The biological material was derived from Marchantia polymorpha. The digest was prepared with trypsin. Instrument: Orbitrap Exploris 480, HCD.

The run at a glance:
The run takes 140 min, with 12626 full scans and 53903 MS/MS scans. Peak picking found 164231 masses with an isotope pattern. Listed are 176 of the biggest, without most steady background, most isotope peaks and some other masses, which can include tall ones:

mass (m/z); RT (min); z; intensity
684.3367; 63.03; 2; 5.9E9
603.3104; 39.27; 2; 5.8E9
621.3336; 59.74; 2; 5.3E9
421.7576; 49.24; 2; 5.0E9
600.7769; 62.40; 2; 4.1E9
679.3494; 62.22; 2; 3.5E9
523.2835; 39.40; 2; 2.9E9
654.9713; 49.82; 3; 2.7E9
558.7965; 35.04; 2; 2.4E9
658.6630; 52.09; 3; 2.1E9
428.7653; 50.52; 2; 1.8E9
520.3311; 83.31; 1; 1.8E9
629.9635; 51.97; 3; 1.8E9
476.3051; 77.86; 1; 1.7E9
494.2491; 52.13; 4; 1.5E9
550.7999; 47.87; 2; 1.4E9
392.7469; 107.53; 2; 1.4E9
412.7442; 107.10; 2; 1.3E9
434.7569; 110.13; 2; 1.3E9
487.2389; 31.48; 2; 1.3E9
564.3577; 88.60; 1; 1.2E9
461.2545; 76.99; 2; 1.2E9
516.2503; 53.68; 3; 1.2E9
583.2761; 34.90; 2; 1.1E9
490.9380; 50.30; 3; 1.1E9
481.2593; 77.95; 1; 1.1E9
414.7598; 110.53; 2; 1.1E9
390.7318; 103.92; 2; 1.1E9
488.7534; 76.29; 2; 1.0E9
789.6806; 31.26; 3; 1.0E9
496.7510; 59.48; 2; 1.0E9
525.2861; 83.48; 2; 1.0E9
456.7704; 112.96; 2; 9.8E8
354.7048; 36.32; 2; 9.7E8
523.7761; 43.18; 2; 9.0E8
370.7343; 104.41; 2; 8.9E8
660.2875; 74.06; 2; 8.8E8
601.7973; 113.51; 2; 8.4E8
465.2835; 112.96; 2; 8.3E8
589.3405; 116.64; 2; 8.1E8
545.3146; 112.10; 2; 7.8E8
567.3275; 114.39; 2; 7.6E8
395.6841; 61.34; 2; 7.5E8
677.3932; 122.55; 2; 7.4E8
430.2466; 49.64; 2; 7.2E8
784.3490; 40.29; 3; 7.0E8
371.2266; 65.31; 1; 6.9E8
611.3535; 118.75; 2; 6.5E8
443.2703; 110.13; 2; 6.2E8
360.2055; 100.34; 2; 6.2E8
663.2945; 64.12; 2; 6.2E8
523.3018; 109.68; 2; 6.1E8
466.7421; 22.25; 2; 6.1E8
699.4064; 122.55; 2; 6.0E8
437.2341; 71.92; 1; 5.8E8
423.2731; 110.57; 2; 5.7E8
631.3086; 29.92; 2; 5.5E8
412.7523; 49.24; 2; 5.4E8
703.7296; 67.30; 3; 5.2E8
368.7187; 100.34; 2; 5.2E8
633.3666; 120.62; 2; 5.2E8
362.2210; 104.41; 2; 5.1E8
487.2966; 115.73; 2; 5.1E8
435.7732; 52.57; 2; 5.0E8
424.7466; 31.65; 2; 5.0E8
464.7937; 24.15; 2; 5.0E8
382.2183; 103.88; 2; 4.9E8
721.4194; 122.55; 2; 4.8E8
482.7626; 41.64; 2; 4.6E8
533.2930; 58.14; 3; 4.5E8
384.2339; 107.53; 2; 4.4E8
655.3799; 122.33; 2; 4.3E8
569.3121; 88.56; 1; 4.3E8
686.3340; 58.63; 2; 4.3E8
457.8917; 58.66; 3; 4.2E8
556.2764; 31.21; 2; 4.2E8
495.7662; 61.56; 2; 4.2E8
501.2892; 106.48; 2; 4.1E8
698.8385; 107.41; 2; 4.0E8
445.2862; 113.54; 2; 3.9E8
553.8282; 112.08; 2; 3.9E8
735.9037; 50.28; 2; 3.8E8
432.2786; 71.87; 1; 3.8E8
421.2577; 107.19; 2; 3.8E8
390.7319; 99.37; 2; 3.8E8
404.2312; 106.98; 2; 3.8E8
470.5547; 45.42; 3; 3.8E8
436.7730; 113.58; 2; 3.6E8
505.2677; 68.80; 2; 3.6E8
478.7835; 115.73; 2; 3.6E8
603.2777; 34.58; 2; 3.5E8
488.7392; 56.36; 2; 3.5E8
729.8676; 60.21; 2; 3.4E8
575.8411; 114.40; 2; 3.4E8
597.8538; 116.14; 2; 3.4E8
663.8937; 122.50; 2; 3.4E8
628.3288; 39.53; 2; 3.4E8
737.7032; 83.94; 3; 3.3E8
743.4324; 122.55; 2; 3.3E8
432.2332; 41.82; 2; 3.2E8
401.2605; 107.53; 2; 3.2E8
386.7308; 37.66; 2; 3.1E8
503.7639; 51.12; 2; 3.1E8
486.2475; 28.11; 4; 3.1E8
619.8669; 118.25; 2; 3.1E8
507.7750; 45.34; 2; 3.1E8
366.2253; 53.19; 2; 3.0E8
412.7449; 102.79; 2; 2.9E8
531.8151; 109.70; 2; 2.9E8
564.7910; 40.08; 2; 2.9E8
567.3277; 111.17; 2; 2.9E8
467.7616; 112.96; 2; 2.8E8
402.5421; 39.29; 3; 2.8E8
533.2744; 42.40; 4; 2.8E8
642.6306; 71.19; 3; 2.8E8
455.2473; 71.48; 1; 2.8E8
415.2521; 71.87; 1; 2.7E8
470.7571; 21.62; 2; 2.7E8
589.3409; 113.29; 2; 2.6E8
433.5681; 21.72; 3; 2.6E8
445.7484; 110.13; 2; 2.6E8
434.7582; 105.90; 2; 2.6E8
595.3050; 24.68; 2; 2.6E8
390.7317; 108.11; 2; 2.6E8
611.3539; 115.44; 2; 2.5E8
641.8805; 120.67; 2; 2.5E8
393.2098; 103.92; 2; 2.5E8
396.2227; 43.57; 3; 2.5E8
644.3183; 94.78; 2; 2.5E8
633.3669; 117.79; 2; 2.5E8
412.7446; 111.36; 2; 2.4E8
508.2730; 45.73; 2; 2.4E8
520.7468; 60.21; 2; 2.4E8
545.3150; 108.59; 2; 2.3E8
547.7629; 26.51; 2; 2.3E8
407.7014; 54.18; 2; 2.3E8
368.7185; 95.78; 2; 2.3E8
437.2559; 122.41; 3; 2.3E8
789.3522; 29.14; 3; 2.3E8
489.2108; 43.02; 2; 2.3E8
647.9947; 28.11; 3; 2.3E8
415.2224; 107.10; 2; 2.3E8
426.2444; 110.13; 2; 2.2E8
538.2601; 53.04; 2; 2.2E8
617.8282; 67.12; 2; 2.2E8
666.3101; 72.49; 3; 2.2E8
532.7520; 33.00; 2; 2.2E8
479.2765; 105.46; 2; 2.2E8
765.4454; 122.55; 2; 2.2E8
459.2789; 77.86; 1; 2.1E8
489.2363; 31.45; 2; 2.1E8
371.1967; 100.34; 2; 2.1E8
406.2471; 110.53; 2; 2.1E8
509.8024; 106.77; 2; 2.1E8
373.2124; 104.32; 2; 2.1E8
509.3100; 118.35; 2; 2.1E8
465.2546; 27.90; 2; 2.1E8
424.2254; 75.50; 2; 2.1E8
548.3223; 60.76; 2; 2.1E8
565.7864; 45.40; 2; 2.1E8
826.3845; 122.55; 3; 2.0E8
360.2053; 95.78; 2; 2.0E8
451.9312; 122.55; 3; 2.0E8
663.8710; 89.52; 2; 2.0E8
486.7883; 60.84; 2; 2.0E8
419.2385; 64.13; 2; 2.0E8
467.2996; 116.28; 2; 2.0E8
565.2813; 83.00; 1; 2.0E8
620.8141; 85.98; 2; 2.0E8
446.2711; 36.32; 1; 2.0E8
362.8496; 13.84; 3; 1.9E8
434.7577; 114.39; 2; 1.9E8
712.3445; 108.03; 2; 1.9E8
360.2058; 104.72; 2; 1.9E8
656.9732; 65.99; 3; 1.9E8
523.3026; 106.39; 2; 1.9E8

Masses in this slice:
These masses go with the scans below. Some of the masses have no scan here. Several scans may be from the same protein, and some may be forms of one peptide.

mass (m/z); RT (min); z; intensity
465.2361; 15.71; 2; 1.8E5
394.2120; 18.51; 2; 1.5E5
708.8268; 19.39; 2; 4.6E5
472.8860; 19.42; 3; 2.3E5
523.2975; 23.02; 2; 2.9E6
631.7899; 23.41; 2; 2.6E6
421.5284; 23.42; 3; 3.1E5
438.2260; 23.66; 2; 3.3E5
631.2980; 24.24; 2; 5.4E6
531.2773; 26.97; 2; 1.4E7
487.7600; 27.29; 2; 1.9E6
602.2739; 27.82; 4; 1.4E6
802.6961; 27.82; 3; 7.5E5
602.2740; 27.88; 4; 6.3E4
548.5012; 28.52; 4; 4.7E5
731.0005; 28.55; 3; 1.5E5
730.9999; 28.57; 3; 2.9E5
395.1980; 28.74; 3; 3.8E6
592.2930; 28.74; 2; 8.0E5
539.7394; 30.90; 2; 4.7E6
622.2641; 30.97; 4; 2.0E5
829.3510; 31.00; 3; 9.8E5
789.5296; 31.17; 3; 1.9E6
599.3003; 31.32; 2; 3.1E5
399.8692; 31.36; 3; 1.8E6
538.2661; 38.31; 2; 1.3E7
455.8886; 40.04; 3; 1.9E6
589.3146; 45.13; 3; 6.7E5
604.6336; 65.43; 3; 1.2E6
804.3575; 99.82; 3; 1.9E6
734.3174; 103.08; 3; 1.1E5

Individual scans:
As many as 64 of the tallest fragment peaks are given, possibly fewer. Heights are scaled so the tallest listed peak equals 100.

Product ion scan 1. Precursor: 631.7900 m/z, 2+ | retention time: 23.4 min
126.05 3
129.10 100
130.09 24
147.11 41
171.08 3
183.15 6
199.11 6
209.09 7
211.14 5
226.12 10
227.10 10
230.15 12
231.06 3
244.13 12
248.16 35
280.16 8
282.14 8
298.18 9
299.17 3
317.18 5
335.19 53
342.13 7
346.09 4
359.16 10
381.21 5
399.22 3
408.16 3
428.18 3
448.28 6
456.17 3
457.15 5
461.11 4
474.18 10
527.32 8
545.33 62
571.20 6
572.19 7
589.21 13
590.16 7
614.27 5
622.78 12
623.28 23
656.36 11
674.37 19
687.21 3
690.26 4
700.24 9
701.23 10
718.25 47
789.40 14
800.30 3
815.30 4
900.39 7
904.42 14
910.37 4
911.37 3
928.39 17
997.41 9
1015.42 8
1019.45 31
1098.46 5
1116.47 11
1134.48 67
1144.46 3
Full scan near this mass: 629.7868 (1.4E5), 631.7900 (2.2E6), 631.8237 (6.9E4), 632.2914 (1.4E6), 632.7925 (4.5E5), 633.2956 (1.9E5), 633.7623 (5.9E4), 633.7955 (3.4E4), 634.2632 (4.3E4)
Sequence: KDDDDEPLSTK (0.99)
Source protein: Tudor domain-containing protein (Mp_3g13850, A0AAF6B0I8)
Ion assignments: y1-H2O 129.10; y1-NH3 130.09; y1 147.11; internal PL-CO 183.15; internal PL 211.14; b2-H2O 226.12; b2-NH3 227.10; y2-H2O 230.15; internal DD 231.06; b2 244.13; y2 248.16; internal PLS-H2O 280.16; internal PLS 298.18; y3-H2O 317.18; y3 335.19; b3-NH3 342.13; internal DDD 346.09; b3 359.16; internal PLST 399.22; b7 2+ 408.16; y4 448.28; b4-H2O 456.17; b4-NH3 457.15; internal DDDD 461.11; b4 474.18; y5-H2O 527.32; y5 545.33; b5-H2O 571.20; b5-NH3 572.19; b5 589.21; p-H2O 2+ 622.78; p-NH3 2+ 623.28; y6-H2O 656.36; y6 674.37; a6 690.26; b6-H2O 700.24; b6-NH3 701.23; b6 718.25; y7 789.40; b7 815.30; a8 900.39; y8 904.42; b8-H2O 910.37; b8-NH3 911.37; b8 928.39; b9-H2O 997.41; b9 1015.42; y9 1019.45; b10-H2O 1098.46; b10 1116.47; y10 1134.48

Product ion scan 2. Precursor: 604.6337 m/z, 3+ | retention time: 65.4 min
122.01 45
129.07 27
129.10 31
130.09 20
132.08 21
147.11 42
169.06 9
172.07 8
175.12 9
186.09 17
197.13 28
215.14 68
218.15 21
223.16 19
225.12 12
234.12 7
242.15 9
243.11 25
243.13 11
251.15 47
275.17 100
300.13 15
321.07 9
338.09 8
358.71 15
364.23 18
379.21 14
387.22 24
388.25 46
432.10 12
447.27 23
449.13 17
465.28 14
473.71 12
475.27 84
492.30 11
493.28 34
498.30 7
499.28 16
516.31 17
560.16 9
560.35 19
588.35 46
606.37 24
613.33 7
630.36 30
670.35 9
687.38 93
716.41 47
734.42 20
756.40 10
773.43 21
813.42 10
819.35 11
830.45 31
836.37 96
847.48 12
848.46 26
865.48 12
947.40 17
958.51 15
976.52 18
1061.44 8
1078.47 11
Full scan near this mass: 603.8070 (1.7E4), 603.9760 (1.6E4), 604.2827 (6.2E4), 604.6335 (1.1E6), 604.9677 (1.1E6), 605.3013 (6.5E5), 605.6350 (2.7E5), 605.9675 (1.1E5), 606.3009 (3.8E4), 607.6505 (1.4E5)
Sequence: EILHIQGGQC[+45.9877]GNQIGAK (0.99)
Source protein: Tubulin beta chain (AXG93_3818s1120, A0A176VGT6)
Ion assignments: internal GA 129.07; y1-H2O 129.10; y1-NH3 130.09; y1 147.11; internal GN 172.07; internal QG 186.09; a2 215.14; y2 218.15; internal LH-CO 223.16; b2-H2O 225.12; internal IQ 242.15; internal NQ 243.11; b2 243.13; internal LH 251.15; y3 275.17; internal GNQ 300.13; internal C[+45.9877]GN 321.07; b6-H2O 2+ 358.71; internal ILH 364.23; internal HIQ 379.21; b7-H2O 2+ 387.22; y4 388.25; internal QC[+45.9877]GN 449.13; a4 465.28; b4-H2O 475.27; internal LHIQ 492.30; b4 493.28; y5-NH3 499.28; y5 516.31; b5-H2O 588.35; y6-NH3 613.33; y6 630.36; y7-NH3 670.35; y7 687.38; b6-H2O 716.41; b6 734.42; b7-H2O 773.43; y8-NH3 819.35; b8-H2O 830.45; y8 836.37; b8 848.46; y9-NH3 947.40; b9-H2O 958.51; b9 976.52; y11-NH3 1061.44; y11 1078.47

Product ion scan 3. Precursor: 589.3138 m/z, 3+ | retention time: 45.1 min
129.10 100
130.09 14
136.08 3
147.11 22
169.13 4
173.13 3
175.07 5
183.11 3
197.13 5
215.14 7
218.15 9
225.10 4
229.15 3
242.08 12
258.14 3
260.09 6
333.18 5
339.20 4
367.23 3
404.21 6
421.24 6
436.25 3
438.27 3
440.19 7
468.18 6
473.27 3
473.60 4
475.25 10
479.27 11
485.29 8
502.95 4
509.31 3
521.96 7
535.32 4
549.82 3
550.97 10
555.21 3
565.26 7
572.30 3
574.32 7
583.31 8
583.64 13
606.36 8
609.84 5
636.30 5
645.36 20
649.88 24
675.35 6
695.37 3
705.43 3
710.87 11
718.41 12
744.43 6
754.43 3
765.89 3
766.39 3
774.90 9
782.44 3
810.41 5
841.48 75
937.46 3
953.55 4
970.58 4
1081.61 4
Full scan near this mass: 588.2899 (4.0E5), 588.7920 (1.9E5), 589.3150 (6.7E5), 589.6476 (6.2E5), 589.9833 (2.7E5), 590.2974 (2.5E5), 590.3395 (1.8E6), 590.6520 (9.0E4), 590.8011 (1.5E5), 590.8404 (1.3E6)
Sequence: DSGAHSLQGVGR[+14.0157]GLAQAK (0.80)
Source protein: Tudor domain-containing protein (Mp_3g13850, A0AAF6B0I8), if the peptide is right
Ion assignments: y1-H2O 129.10; y1-NH3 130.09; y1 147.11; a2 175.07; y2 218.15; b3-H2O 242.08; b3 260.09; a5 440.19; b5 468.18; y15 3+ 502.95; y16 3+ 521.96; y11 2+ 549.82; y17 3+ 550.97; b6 555.21; p-H2O 3+ 583.31; p-NH3 3+ 583.64; y12 2+ 606.36; y13 2+ 649.88; b14 2+ 675.35; b15 2+ 710.87; y14 2+ 718.41; b16-H2O 2+ 765.89; b16-NH3 2+ 766.39; b16 2+ 774.90; y16 2+ 782.44; b17 2+ 810.41; y10-NH3 953.55; y10 970.58; y11-NH3 1081.61

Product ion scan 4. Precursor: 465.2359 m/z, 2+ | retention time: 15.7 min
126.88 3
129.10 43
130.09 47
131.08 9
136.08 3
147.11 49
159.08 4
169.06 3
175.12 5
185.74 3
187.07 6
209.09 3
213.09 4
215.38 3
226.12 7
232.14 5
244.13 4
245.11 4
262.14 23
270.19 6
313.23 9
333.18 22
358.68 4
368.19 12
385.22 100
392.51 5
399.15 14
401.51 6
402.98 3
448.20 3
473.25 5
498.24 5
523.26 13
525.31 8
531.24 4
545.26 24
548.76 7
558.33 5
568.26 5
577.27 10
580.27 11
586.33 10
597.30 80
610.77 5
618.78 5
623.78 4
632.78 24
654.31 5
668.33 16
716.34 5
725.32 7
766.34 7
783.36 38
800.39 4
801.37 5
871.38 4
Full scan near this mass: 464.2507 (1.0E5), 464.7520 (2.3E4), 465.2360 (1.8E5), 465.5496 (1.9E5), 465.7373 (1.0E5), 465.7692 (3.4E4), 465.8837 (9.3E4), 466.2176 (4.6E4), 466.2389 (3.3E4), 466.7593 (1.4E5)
Sequence: RLDPDADK (0.99)
Source protein: Uncharacterized protein (AXG93_312s1090, A0A176W6C9)
Ion assignments: y1-H2O 129.10; y1-NH3 130.09; y1 147.11; internal DA-CO 159.08; internal DA 187.07; internal DP 213.09; y2-H2O 244.13; y2-NH3 245.11; y2 262.14; b2 270.19; y3 333.18; b3-NH3 368.19; b3 385.22; internal DPDA 399.15; y4 448.20; y5 545.26; b5-NH3 580.27; b5 597.30; b6 668.33; b7-NH3 766.34; b7 783.36

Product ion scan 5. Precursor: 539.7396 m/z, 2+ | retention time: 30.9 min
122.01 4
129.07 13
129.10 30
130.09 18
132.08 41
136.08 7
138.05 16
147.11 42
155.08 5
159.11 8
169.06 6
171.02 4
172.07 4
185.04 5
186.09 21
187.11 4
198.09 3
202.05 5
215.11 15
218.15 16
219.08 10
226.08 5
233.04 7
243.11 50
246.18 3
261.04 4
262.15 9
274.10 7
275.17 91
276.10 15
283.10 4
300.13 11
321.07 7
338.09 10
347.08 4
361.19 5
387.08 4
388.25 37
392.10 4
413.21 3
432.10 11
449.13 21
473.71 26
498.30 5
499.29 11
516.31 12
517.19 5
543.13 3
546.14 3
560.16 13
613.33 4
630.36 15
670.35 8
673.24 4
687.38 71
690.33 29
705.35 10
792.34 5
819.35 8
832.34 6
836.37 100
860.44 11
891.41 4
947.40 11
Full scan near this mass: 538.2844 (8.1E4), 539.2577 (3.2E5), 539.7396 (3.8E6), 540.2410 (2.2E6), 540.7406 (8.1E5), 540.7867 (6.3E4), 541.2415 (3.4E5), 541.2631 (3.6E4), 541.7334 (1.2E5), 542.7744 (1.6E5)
Against scan 2, the neutral mass is about 733.41 Da lighter. Recurring here: that scan's y1, y2, y3, y4, y5, y6, y7 and y8. Moved by the same mass: that scan's b9 to 243.11 (b3 here).
Sequence: GGQC[+45.9877]GNQIGAK (0.99)
Source protein: Tubulin beta chain (AXG93_3818s1120, A0A176VGT6)
Ion assignments: internal GA 129.07; y1-H2O 129.10; y1-NH3 130.09; y1 147.11; internal GN 172.07; internal GQ 186.09; a3 215.11; y2 218.15; b3-NH3 226.08; b3 243.11; y3 275.17; internal GNQ 300.13; internal C[+45.9877]GN 321.07; y4 388.25; b4 392.10; internal GNQI 413.21; b5-NH3 432.10; b5 449.13; y5-NH3 499.29; y5 516.31; b6-NH3 546.14; y6-NH3 613.33; y6 630.36; y7-NH3 670.35; y7 687.38; y8-NH3 819.35; y8 836.37; y9-NH3 947.40

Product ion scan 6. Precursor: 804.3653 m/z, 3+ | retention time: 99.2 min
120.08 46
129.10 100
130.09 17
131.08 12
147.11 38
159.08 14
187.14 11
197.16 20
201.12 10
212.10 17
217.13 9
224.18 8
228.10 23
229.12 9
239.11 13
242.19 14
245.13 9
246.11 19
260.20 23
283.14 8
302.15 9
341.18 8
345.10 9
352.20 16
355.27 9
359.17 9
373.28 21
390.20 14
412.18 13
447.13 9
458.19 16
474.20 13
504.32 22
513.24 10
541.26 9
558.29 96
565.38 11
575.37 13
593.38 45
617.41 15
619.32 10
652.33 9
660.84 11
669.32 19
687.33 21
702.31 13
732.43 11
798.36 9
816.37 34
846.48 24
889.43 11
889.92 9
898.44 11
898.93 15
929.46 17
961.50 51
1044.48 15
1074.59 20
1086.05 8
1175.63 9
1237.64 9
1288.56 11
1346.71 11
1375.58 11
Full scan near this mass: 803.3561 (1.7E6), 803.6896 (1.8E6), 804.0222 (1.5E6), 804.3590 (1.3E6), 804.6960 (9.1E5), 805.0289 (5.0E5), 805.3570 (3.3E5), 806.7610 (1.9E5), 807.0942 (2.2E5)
Sequence: SASISAGPFAFSDEDLEEPANEK (0.99)
Source protein: Tudor domain-containing protein (Mp_3g13850, A0AAF6B0I8)
Ion assignments: F immonium 120.08; y1-H2O 129.10; y1-NH3 130.09; a2 131.08; y1 147.11; b2 159.08; b3-H2O 228.10; b3 246.11; internal PAN 283.14; internal GPF 302.15; b4-H2O 341.18; y3 390.20; internal EPAN 412.18; internal SDED 447.13; y5-NH3 541.26; y5 558.29; y6-H2O 669.32; y6 687.33; p-H2O 3+ 798.36; y7 816.37; b10 889.43; y8 929.46; y9 1044.48; y11 1288.56; y12 1375.58

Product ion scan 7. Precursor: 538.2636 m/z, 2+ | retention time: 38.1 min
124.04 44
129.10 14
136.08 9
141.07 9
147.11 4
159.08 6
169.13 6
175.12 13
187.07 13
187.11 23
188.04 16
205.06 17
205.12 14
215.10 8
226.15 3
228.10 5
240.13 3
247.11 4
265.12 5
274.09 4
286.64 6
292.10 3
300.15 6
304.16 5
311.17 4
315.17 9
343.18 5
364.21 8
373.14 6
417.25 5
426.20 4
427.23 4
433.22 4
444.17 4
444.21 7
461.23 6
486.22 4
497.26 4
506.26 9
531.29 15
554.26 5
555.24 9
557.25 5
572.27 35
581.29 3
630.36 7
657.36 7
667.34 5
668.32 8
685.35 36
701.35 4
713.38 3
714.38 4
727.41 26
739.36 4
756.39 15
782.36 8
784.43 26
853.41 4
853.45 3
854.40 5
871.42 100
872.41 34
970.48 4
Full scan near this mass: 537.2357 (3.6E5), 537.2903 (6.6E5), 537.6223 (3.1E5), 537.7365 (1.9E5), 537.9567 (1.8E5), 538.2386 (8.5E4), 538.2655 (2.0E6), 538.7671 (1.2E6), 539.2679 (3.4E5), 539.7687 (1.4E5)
Sequence: GM[+15.9949]SGPVNIER (0.99)
Source protein: DUF4005 domain-containing protein (Mp_3g23600, A0AAF6B415)
Ion assignments: b2-CH4SO 141.07; y1 175.12; b2 205.06; b3-CH4SO 228.10; b3-H2O 274.09; b3 292.10; y2 304.16; y6 2+ 364.21; y3 417.25; y8-H2O 2+ 427.23; p-CH4SO 2+ 506.26; y4 531.29; y5 630.36; y6 727.41; y7 784.43; y8-H2O 853.45

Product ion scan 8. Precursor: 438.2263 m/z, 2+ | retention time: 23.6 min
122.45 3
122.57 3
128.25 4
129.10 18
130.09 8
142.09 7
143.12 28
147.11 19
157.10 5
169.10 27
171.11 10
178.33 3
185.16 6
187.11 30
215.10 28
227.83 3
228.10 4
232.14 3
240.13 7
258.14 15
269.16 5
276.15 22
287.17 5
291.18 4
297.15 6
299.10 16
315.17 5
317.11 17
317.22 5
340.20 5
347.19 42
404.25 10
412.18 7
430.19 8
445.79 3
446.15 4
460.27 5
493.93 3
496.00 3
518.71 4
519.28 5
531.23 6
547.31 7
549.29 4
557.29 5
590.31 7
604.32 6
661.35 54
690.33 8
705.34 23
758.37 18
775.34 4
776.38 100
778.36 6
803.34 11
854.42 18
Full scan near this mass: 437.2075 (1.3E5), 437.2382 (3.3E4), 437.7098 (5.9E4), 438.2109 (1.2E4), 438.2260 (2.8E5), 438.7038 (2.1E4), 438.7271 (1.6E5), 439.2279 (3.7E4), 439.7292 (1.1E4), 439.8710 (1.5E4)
Sequence: VADADSGLK (0.98)
Source protein: protein disulfide-isomerase (Mp_5g24090, A0AAF6BLQ0)
Ion assignments: y1-H2O 129.10; y1-NH3 130.09; a2 143.12; y1 147.11; b2 171.11; a3 258.14; y3 317.22; y4 404.25; y5 519.28; y6 590.31; y7 705.34; y8-H2O 758.37; y8 776.38

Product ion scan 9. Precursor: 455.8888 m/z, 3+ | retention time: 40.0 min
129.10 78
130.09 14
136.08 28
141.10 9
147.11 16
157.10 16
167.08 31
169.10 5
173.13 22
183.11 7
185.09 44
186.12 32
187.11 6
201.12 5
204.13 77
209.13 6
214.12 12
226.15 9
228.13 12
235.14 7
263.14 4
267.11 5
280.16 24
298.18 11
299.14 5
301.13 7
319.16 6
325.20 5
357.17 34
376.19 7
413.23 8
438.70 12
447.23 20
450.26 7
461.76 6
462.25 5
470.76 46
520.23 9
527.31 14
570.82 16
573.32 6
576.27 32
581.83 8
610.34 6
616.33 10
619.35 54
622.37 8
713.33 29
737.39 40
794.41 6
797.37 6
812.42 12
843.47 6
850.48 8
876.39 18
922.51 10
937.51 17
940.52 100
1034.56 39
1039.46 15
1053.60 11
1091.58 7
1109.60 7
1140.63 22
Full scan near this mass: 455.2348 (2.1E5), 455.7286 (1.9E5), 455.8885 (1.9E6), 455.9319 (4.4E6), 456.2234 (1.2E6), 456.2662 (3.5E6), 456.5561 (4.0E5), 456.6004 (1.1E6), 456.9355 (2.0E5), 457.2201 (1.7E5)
Sequence: INVYYHEASGGR (0.99)
Source protein: Tubulin beta chain (AXG93_3818s1120, A0A176VGT6)
Ion assignments: Y immonium 136.08; b2 228.13; y7 2+ 357.17; y4 376.19; y8 2+ 438.70; y5 447.23; y9 2+ 520.23; y6 576.27; y7 713.33; y8 876.39; y9 1039.46
Probably mixed in: KPSLPARPSLDGK, 3+, precursor 455.93. Ions: y1 147.11; y2 204.13; b2 226.15; y3 319.16; y6 616.33; y8 843.47; y9 940.52; y10 1053.60; y11 1140.63

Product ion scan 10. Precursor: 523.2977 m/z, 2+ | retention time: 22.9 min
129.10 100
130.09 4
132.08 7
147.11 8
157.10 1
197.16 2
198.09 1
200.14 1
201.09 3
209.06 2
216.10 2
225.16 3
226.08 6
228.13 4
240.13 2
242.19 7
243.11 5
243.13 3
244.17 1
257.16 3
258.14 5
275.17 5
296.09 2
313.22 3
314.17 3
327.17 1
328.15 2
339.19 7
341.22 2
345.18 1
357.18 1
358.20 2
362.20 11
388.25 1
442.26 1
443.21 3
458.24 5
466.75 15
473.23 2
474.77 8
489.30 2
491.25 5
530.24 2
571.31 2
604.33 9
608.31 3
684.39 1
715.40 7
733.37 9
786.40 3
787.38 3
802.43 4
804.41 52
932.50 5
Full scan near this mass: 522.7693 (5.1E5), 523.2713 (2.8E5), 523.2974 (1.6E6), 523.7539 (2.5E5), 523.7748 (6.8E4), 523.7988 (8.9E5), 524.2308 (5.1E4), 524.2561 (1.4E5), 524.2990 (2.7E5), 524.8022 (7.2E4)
Sequence: LKAELESQK (0.99)
Source protein: Tudor domain-containing protein (Mp_3g13850, A0AAF6B0I8)
Ion assignments: y1-H2O 129.10; y1-NH3 130.09; y1 147.11; internal SQ-H2O 198.09; internal KA 200.14; internal AE 201.09; internal SQ 216.10; b2-NH3 225.16; b2 242.19; internal EL 243.13; y2-H2O 257.16; y2-NH3 258.14; y2 275.17; b3 313.22; internal AEL 314.17; y3-NH3 345.18; y3 362.20; b4 442.26; internal AELE 443.21; y8-NH3 2+ 458.24; y8 2+ 466.75; y4-H2O 473.23; y4 491.25; y5 604.33; b6 684.39; y6 733.37; y7-H2O 786.40; y7-NH3 787.38; y7 804.41; y8 932.50

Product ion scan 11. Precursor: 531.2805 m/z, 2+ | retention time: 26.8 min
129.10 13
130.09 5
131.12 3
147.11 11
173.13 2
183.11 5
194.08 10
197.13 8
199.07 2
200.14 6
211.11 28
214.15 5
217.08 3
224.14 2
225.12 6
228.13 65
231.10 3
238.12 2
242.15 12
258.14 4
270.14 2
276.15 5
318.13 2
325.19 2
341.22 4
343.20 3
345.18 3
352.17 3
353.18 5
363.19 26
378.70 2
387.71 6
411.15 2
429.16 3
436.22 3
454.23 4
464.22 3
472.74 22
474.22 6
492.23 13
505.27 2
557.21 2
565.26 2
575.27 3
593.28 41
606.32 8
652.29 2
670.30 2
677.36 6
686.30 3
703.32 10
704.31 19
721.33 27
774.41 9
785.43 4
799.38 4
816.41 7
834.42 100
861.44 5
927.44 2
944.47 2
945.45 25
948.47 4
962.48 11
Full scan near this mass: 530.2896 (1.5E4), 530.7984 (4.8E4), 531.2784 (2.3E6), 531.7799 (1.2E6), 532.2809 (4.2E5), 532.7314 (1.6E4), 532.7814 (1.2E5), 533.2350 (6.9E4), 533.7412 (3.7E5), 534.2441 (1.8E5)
Sequence: VQLQTESEK (0.90)
Source protein: Tudor domain-containing protein (Mp_3g13850, A0AAF6B0I8)
Ion assignments: y1-H2O 129.10; y1-NH3 130.09; y1 147.11; internal ES-H2O 199.07; a2 200.14; b2-NH3 211.11; internal QL-CO 214.15; internal ES 217.08; b2 228.13; internal TE 231.10; internal QL 242.15; y2-H2O 258.14; y2 276.15; internal TES 318.13; internal LQT-H2O 325.19; b3 341.22; internal LQT 343.20; y3-H2O 345.18; y6-H2O 2+ 352.17; y3 363.19; y8-H2O 2+ 472.74; y4-H2O 474.22; y4 492.23; y5-H2O 575.27; y5 593.28; y6-H2O 703.32; y6-NH3 704.31; y6 721.33; y7-H2O 816.41; y7 834.42; y8-H2O 944.47; y8-NH3 945.45; y8 962.48

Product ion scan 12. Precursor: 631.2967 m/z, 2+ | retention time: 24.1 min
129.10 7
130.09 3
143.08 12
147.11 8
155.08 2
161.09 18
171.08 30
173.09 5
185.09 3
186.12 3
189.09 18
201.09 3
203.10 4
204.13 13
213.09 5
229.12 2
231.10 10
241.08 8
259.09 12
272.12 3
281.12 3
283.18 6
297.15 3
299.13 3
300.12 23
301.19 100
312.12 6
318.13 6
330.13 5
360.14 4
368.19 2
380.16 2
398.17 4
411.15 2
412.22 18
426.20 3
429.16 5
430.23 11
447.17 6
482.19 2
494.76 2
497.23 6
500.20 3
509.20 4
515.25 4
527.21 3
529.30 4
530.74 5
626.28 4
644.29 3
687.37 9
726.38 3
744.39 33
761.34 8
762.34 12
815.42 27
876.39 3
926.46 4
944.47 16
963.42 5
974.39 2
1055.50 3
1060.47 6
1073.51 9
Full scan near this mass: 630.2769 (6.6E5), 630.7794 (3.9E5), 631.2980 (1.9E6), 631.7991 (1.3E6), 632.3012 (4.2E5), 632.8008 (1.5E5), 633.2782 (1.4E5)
Sequence: STEEAGGTVEPGK (0.99)
Source protein: Tudor domain-containing protein (Mp_3g13850, A0AAF6B0I8)
Ion assignments: y1-H2O 129.10; y1-NH3 130.09; y1 147.11; internal PG 155.08; a2 161.09; b2-H2O 171.08; internal EA-CO 173.09; y2-H2O 186.12; b2 189.09; internal EA 201.09; internal TE-CO 203.10; y2 204.13; internal TE-H2O 213.09; internal VE 229.12; internal TE 231.10; internal EE-H2O 241.08; internal EE 259.09; y3-H2O 283.18; b3-H2O 300.12; y3 301.19; internal EEA-H2O 312.12; b3 318.13; internal EEA 330.13; internal TEE 360.14; y4-H2O 412.22; b4-H2O 429.16; y4 430.23; b4 447.17; b5-H2O 500.20; y5 529.30; y7 687.37; y8-H2O 726.38; y8 744.39; y9 815.42; y10-H2O 926.46; y10 944.47; y11-H2O 1055.50; y11 1073.51

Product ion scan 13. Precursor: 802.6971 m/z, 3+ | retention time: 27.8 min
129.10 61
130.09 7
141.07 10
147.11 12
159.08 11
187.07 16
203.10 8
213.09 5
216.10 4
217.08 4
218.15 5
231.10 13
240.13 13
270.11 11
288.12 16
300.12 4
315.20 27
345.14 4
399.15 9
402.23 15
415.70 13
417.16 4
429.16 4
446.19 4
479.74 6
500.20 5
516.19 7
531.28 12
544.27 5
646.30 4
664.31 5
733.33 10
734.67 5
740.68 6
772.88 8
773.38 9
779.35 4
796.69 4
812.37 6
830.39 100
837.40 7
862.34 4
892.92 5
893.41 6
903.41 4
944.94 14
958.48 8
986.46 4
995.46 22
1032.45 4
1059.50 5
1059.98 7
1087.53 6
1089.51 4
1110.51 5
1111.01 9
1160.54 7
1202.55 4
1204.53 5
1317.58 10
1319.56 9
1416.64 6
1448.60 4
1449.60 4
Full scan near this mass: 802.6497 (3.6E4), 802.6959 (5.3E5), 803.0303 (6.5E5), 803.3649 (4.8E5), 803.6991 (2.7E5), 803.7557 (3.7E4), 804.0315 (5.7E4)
Sequence: ADTETSQEKVDDEKPSDESPAK (0.99)
Source protein: Tudor domain-containing protein (Mp_3g13850, A0AAF6B0I8)
Ion assignments: y1-H2O 129.10; y1-NH3 130.09; y1 147.11; a2 159.08; b2 187.07; internal TE-CO 203.10; internal TE-H2O 213.09; internal SQ 216.10; internal DT 217.08; y2 218.15; internal TE 231.10; b3-H2O 270.11; b3 288.12; internal PSD 300.12; y3 315.20; internal SQE 345.14; b4-H2O 399.15; y4 402.23; y8 2+ 415.70; b4 417.16; internal PSDE 429.16; internal ETSQ 446.19; y9 2+ 479.74; b5-H2O 500.20; internal PSDES 516.19; y5 531.28; y10 2+ 544.27; y6 646.30; y7 733.33; y20 3+ 740.68; y14 2+ 772.88; y14 2+ iso1 773.38; p-H2O 3+ 796.69; y8-H2O 812.37; y8 830.39; y15 2+ 837.40; b8 862.34; y17 2+ 944.94; y9 958.48; y18-H2O 2+ 986.46; y18 2+ 995.46; y19 2+ 1059.98; y10 1087.53; b10 1089.51; y20 2+ 1110.51; y20 2+ iso1 1111.01; y11 1202.55; b11 1204.53; y12 1317.58; b12 1319.56; y13 1416.64; b13 1448.60; b13 iso1 1449.60

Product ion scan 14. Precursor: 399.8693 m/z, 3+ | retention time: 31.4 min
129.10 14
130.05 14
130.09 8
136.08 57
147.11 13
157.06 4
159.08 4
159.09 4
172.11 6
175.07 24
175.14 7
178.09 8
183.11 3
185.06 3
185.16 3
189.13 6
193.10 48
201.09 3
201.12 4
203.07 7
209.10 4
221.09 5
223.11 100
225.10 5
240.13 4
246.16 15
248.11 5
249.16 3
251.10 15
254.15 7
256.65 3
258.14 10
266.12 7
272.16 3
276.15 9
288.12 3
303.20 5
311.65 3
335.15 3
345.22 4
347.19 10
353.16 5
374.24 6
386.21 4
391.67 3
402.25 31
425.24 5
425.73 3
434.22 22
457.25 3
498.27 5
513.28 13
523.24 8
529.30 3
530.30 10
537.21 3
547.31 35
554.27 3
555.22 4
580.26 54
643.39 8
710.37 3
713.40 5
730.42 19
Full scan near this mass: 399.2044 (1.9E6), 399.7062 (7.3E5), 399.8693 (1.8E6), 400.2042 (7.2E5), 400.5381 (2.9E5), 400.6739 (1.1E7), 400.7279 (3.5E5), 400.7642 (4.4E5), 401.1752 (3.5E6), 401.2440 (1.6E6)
Sequence: DSGAHSLQGVGR[+14.0157] (0.90)
Source protein: Tudor domain-containing protein (Mp_3g13850, A0AAF6B0I8)
Ion assignments: y1-NH3 172.11; a2 175.07; b2-H2O 185.06; y1 189.13; b2 203.07; y2 246.16; internal GAH 266.12; y3 345.22; internal SGAH 353.16; y4 402.25; y8-H2O 2+ 425.24; y8-NH3 2+ 425.73; y10 2+ 498.27; y5-NH3 513.28; y5 530.30; b6-H2O 537.21; b6 555.22; y6 643.39; y7-NH3 713.40; y7 730.42

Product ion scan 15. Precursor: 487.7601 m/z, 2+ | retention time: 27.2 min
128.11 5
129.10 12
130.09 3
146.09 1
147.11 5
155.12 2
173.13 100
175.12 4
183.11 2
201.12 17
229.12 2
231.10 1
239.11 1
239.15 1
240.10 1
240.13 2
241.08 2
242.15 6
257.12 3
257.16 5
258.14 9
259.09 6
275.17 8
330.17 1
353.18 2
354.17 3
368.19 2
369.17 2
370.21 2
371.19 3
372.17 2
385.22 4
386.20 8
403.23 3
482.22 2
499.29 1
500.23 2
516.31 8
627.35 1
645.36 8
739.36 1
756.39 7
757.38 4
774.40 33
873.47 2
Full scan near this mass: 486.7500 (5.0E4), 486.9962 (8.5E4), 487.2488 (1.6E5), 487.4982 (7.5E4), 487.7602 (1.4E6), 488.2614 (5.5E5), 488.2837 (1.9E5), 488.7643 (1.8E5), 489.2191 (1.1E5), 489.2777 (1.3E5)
Sequence: TVEELQQK (0.99)
Source protein: DUF4005 domain-containing protein (Mp_3g23600, A0AAF6B415)
Ion assignments: y1-H2O 129.10; y1-NH3 130.09; y1 147.11; a2 173.13; b2-H2O 183.11; b2 201.12; internal VE 229.12; internal EE-CO 231.10; internal EE-H2O 241.08; internal LQ 242.15; internal QQ 257.12; y2-H2O 257.16; y2-NH3 258.14; internal EE 259.09; y2 275.17; b3 330.17; internal ELQ-H2O 353.18; internal EEL-H2O 354.17; internal LQQ 370.21; internal ELQ 371.19; internal EEL 372.17; y3-H2O 385.22; y3-NH3 386.20; y3 403.23; y4-NH3 499.29; internal EELQ 500.23; y4 516.31; y5-H2O 627.35; y5 645.36; y6-H2O 756.39; y6 774.40; y7 873.47

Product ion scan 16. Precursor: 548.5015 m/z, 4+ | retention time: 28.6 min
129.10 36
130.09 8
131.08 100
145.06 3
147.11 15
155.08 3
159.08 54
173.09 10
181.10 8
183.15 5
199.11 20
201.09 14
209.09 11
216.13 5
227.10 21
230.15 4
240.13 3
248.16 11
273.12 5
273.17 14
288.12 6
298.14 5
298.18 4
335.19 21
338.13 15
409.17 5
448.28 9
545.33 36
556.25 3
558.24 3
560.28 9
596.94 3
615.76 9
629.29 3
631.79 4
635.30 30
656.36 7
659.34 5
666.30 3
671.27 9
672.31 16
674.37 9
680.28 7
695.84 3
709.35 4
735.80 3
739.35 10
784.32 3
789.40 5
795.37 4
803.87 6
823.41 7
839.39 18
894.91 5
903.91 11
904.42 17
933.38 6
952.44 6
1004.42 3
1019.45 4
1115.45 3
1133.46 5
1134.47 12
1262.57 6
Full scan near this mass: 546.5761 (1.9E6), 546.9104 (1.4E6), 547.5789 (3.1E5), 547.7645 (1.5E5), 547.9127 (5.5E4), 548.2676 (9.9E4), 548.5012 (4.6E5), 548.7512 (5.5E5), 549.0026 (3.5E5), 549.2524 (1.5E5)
Against scan 1, the neutral mass is about 928.41 Da heavier. Recurring here: scan 1's y3, y4, y5, y6, y7, y8, y9 and y10.
Sequence: SAEPEAESKKDDDDEPLSTK (0.99)
Source protein: Tudor domain-containing protein (Mp_3g13850, A0AAF6B0I8)
Ion assignments: y1-H2O 129.10; y1-NH3 130.09; a2 131.08; y1 147.11; b2 159.08; internal AE-CO 173.09; internal EP-CO 199.11; internal AE 201.09; internal EP-H2O 209.09; internal SK 216.13; internal EP 227.10; y2-H2O 230.15; y2 248.16; y5 2+ 273.17; b3 288.12; internal AEP 298.14; internal PLS 298.18; y3 335.19; y4 448.28; y5 545.33; y11 2+ 631.79; y17 3+ 635.30; y6-H2O 656.36; y6 674.37; y12 2+ 695.84; y13 2+ 739.35; y7 789.40; y14 2+ 803.87; y15 2+ 839.39; y16-H2O 2+ 894.91; y16 2+ 903.91; y8 904.42; y17 2+ 952.44; y9 1019.45; y10 1134.47; y11 1262.57

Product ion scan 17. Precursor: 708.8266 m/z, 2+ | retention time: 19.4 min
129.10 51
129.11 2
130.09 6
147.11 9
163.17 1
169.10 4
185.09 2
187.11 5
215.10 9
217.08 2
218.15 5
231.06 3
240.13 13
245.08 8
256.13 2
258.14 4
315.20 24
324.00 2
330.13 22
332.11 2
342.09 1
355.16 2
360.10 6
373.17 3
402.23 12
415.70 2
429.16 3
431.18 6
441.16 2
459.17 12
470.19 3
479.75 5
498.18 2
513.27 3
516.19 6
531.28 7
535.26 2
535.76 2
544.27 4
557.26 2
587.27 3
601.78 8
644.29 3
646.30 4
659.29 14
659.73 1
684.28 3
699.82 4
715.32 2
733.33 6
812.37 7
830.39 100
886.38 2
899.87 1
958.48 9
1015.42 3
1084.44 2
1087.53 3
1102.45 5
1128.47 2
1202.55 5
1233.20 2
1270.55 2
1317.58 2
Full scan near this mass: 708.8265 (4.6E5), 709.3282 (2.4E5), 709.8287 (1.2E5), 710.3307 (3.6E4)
Relative to scan 13, the neutral mass is about 989.43 Da lighter. The peaks in common include scan 13's y8, y8 2+, y9, y9 2+, y10, y10 2+, y11 and y12. Shifted by that mass: scan 13's b11 to 215.10 (b2 here), b12 to 330.13 (b3 here), b13 to 459.17 (b4 here).
Sequence: VDDEKPSDESPAK (0.99)
Source protein: Tudor domain-containing protein (Mp_3g13850, A0AAF6B0I8)
Ion assignments: y1-H2O 129.10; y1-NH3 130.09; y1 147.11; internal PA 169.10; internal PS 185.09; a2 187.11; b2 215.10; internal ES 217.08; y2 218.15; internal DD 231.06; internal EK-H2O 240.13; internal DE 245.08; internal SPA 256.13; internal EK 258.14; y3 315.20; b3 330.13; internal SDE 332.11; internal DDE-H2O 342.09; internal DEK-H2O 355.16; internal DDE 360.10; internal DEK 373.17; y4 402.23; y8 2+ 415.70; internal PSDE 429.16; a4 431.18; b4-H2O 441.16; b4 459.17; y9 2+ 479.75; y5-H2O 513.27; internal PSDES 516.19; y5 531.28; y10-H2O 2+ 535.26; y10-H2O 2+ iso1 535.76; y10 2+ 544.27; b5 587.27; y11 2+ 601.78; y6 646.30; y12 2+ 659.29; p-H2O 2+ 699.82; y7-H2O 715.32; y7 733.33; y8-H2O 812.37; y8 830.39; b8 886.38; y9 958.48; b9 1015.42; b10-H2O 1084.44; y10 1087.53; b10 1102.45; y11 1202.55; b12 1270.55; y12 1317.58

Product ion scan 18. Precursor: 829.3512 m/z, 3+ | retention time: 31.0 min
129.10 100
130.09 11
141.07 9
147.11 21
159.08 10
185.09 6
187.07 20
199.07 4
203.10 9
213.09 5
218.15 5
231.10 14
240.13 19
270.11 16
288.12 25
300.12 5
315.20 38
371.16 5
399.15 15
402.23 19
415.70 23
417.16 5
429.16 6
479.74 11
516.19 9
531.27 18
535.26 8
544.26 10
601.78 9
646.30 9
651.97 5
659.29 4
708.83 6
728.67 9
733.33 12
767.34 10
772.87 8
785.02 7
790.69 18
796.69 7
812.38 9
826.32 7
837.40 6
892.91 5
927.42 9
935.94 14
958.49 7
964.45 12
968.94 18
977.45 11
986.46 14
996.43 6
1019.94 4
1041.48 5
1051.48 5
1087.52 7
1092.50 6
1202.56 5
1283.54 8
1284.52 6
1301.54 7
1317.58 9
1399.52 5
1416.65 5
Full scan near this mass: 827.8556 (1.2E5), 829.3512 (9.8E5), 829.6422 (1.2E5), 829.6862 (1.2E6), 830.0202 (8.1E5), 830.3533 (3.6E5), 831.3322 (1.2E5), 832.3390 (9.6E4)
Compared with scan 13, the neutral mass is about 79.96 Da heavier. Recurring here: scan 13's y9 2+, y10, y10 2+, y11, y12, y13, y14 2+ and y15 2+. Moved by the same mass: that scan's b12 to 1399.52.
Sequence: ADTETS[+79.9663]QEKVDDEKPSDESPAK (0.95)
Source protein: Tudor domain-containing protein (Mp_3g13850, A0AAF6B0I8)
Ion assignments: y1-H2O 129.10; y1-NH3 130.09; y1 147.11; a2 159.08; internal PS 185.09; b2 187.07; internal TE-CO 203.10; internal TE-H2O 213.09; y2 218.15; internal TE 231.10; b3-H2O 270.11; b3 288.12; internal PSD 300.12; y3 315.20; b4-H2O 399.15; y4 402.23; y8 2+ 415.70; b4 417.16; internal PSDE 429.16; y9 2+ 479.74; internal PSDES 516.19; y5 531.27; y10-H2O 2+ 535.26; y10 2+ 544.26; y11 2+ 601.78; y6 646.30; y12 2+ 659.29; y13 2+ 708.83; y7 733.33; y14 2+ 772.87; p-H3PO4 3+ 796.69; y8-H2O 812.38; y15 2+ 837.40; y16-NH3 2+ 892.91; y17-H3PO4 2+ 935.94; y9 958.49; y18-H3PO4 2+ 986.46; y10 1087.52; y11 1202.56; b12-H3PO4 1301.54; y12 1317.58; b12 1399.52; y13 1416.65

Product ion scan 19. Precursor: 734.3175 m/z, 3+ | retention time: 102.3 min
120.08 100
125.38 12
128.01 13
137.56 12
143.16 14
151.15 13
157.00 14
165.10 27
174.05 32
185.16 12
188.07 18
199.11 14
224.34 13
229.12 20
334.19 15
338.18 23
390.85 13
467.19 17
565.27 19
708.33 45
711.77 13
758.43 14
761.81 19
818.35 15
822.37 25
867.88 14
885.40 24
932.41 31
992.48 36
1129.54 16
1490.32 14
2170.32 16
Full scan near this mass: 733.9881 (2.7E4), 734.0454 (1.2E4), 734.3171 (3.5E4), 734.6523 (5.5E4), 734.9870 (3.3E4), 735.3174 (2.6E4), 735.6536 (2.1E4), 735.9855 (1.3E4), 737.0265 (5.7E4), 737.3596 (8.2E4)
Sequence: FW[+3.9949]EVIC[+45.9877]DEHGINPSGEYR (0.90)
Source protein: Tubulin beta chain (AXG93_3818s1120, A0A176VGT6)
Ion assignments: F immonium 120.08; internal EV 229.12; y2 338.18; b3 467.19; y10 2+ 565.27; y6 708.33; y13 2+ 761.81; y14 2+ 818.35; y7 822.37; b15 2+ 867.88; b16 2+ 932.41; y9 992.48; y10 1129.54

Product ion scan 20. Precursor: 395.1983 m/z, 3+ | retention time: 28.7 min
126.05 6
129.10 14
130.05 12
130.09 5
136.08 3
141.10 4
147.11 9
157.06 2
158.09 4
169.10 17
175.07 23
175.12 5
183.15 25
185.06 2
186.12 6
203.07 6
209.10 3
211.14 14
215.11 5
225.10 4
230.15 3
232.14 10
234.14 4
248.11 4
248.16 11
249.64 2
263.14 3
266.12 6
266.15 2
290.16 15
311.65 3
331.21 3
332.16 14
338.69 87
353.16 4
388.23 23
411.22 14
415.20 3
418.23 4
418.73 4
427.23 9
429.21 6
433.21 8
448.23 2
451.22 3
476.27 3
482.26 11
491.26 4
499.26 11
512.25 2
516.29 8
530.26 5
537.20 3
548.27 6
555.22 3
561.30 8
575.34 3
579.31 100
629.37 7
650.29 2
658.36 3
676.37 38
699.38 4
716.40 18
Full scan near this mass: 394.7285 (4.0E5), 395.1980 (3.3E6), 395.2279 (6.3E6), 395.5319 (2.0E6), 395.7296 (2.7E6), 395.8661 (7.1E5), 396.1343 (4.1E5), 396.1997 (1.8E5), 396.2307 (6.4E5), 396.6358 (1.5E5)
Compared with scan 14, this peptide measures about 14.01 Da lighter. Recurring here: scan 14's b2 and b6. Moved by the same mass: that scan's y1 to 175.12, y2 to 232.14, y3 to 331.21, y4 to 388.23, y5 to 516.29.
Sequence: DSGAHSLQGVGR (0.99)
Source protein: Tudor domain-containing protein (Mp_3g13850, A0AAF6B0I8)
Ion assignments: y1-NH3 158.09; a2 175.07; y1 175.12; b2-H2O 185.06; b2 203.07; y2-NH3 215.11; y2 232.14; internal GAH 266.12; y3 331.21; internal SGAH 353.16; y4 388.23; y8-H2O 2+ 418.23; y8-NH3 2+ 418.73; y8 2+ 427.23; y10-H2O 2+ 482.26; y10 2+ 491.26; y5-NH3 499.26; y5 516.29; b6-H2O 537.20; b6 555.22; y6 629.37; b7-H2O 650.29; y7-NH3 699.38; y7 716.40

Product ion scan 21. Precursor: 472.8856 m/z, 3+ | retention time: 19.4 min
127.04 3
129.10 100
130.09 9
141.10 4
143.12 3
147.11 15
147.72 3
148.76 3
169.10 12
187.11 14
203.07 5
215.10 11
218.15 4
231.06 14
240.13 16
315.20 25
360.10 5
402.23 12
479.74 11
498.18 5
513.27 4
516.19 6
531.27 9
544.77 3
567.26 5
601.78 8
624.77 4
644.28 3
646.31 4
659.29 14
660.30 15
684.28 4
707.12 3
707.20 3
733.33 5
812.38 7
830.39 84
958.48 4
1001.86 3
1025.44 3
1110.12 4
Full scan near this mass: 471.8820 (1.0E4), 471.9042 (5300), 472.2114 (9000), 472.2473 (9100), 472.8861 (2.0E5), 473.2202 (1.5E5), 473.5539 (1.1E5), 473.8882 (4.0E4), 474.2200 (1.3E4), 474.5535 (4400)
The same neutral mass as scan 17, at another charge and at about the same time. Shared peaks include scan 17's y5, y6, y7, y8, y9, y9 2+, y11 2+ and y12 2+.
Sequence: VDDEKPSDESPAK (0.99)
Source protein: Tudor domain-containing protein (Mp_3g13850, A0AAF6B0I8)
Ion assignments: y1-H2O 129.10; y1-NH3 130.09; internal PA-CO 141.10; y1 147.11; internal PA 169.10; a2 187.11; internal SD 203.07; b2 215.10; y2 218.15; internal DD 231.06; y3 315.20; internal DDE 360.10; y4 402.23; y9 2+ 479.74; y5-H2O 513.27; internal PSDES 516.19; y5 531.27; y11 2+ 601.78; y6 646.31; y12 2+ 659.29; y7 733.33; y8-H2O 812.38; y8 830.39; y9 958.48

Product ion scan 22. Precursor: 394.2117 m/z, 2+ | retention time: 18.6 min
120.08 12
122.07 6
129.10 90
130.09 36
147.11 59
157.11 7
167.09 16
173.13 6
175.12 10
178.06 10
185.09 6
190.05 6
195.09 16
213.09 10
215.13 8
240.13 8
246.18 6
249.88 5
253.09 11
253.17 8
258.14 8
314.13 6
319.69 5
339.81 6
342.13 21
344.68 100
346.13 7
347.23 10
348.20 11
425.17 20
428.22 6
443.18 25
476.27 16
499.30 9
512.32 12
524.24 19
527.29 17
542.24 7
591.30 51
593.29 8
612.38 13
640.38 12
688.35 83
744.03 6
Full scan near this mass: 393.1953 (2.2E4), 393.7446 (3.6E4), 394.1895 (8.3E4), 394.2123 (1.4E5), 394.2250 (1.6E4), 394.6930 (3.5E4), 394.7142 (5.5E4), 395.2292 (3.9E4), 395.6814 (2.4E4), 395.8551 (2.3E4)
Sequence: VPDETVK (0.99)
Source protein: Tudor domain-containing protein (Mp_3g13850, A0AAF6B0I8)
Ion assignments: y1-H2O 129.10; y1-NH3 130.09; y1 147.11; internal PD-CO 185.09; internal PD 213.09; y2 246.18; internal PDE 342.13; y6 2+ 344.68; internal DET 346.13; y3 347.23; internal PDET 443.18; y4 476.27; b5-H2O 524.24; b5 542.24; y5 591.30; y6 688.35

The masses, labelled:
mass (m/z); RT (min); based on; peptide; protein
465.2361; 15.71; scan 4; RLDPDADK; Uncharacterized protein (A0A176W6C9)
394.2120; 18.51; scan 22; VPDETVK; Tudor domain-containing protein (A0AAF6B0I8)
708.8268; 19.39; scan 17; VDDEKPSDESPAK; Tudor domain-containing protein (A0AAF6B0I8)
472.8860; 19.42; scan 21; VDDEKPSDESPAK; Tudor domain-containing protein (A0AAF6B0I8)
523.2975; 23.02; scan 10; LKAELESQK; Tudor domain-containing protein (A0AAF6B0I8)
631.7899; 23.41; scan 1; KDDDDEPLSTK; Tudor domain-containing protein (A0AAF6B0I8)
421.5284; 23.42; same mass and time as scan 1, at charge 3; KDDDDEPLSTK; Tudor domain-containing protein (A0AAF6B0I8)
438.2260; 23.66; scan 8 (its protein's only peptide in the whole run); VADADSGLK; protein disulfide-isomerase (A0AAF6BLQ0) (rests on one peptide)
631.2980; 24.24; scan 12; STEEAGGTVEPGK; Tudor domain-containing protein (A0AAF6B0I8)
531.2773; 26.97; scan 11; VQLQTESEK; Tudor domain-containing protein (A0AAF6B0I8)
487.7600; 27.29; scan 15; TVEELQQK; DUF4005 domain-containing protein (A0AAF6B415)
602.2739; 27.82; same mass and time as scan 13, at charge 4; ADTETSQEKVDDEKPSDESPAK; Tudor domain-containing protein (A0AAF6B0I8)
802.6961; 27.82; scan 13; ADTETSQEKVDDEKPSDESPAK; Tudor domain-containing protein (A0AAF6B0I8)
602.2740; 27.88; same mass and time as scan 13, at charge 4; ADTETSQEKVDDEKPSDESPAK; Tudor domain-containing protein (A0AAF6B0I8)
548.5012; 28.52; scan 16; SAEPEAESKKDDDDEPLSTK; Tudor domain-containing protein (A0AAF6B0I8)
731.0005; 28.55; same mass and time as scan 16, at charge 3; SAEPEAESKKDDDDEPLSTK; Tudor domain-containing protein (A0AAF6B0I8)
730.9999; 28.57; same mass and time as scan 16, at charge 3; SAEPEAESKKDDDDEPLSTK; Tudor domain-containing protein (A0AAF6B0I8)
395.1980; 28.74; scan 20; DSGAHSLQGVGR; Tudor domain-containing protein (A0AAF6B0I8)
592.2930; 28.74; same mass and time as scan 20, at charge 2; DSGAHSLQGVGR; Tudor domain-containing protein (A0AAF6B0I8)
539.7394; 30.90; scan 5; GGQC[+45.9877]GNQIGAK; Tubulin beta chain (A0A176VGT6)
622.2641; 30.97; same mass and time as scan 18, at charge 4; ADTETS[+79.9663]QEKVDDEKPSDESPAK; Tudor domain-containing protein (A0AAF6B0I8)
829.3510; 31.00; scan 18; ADTETS[+79.9663]QEKVDDEKPSDESPAK; Tudor domain-containing protein (A0AAF6B0I8)
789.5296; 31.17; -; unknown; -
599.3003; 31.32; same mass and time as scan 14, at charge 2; DSGAHSLQGVGR[+14.0157]; Tudor domain-containing protein (A0AAF6B0I8)
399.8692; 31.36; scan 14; DSGAHSLQGVGR[+14.0157]; Tudor domain-containing protein (A0AAF6B0I8)
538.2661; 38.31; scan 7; GM[+15.9949]SGPVNIER; DUF4005 domain-containing protein (A0AAF6B415)
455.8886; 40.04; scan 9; INVYYHEASGGR; Tubulin beta chain (A0A176VGT6)
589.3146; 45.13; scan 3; DSGAHSLQGVGR[+14.0157]GLAQAK (uncertain); Tudor domain-containing protein (A0AAF6B0I8), if the peptide is right
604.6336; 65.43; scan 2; EILHIQGGQC[+45.9877]GNQIGAK; Tubulin beta chain (A0A176VGT6)
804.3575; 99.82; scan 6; SASISAGPFAFSDEDLEEPANEK; Tudor domain-containing protein (A0AAF6B0I8)
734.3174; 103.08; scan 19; FW[+3.9949]EVIC[+45.9877]DEHGINPSGEYR; Tubulin beta chain (A0A176VGT6)

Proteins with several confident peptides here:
- Scans 1, 6, 10, 11, 12, 13, 14, 16, 17, 18, 20, 21 and 22: 10 peptides of Tudor domain-containing protein (Mp_3g13850, A0AAF6B0I8). These scans cover residues 1479-1490, 1511-1533, 1674-1682, 1798-1804, 1816-1859 and 1876-1895 of its 1900 residues. Scan 3 may belong here too.
- Scans 2, 5, 9 and 19: 4 peptides of Tubulin beta chain (AXG93_3818s1120, A0A176VGT6). These scans cover residues 204-238 and 248-259 of its 646 residues.
- Scans 7 and 15: 2 peptides of DUF4005 domain-containing protein (Mp_3g23600, A0AAF6B415). These scans cover residues 266-273 and 625-634 of its 682 residues.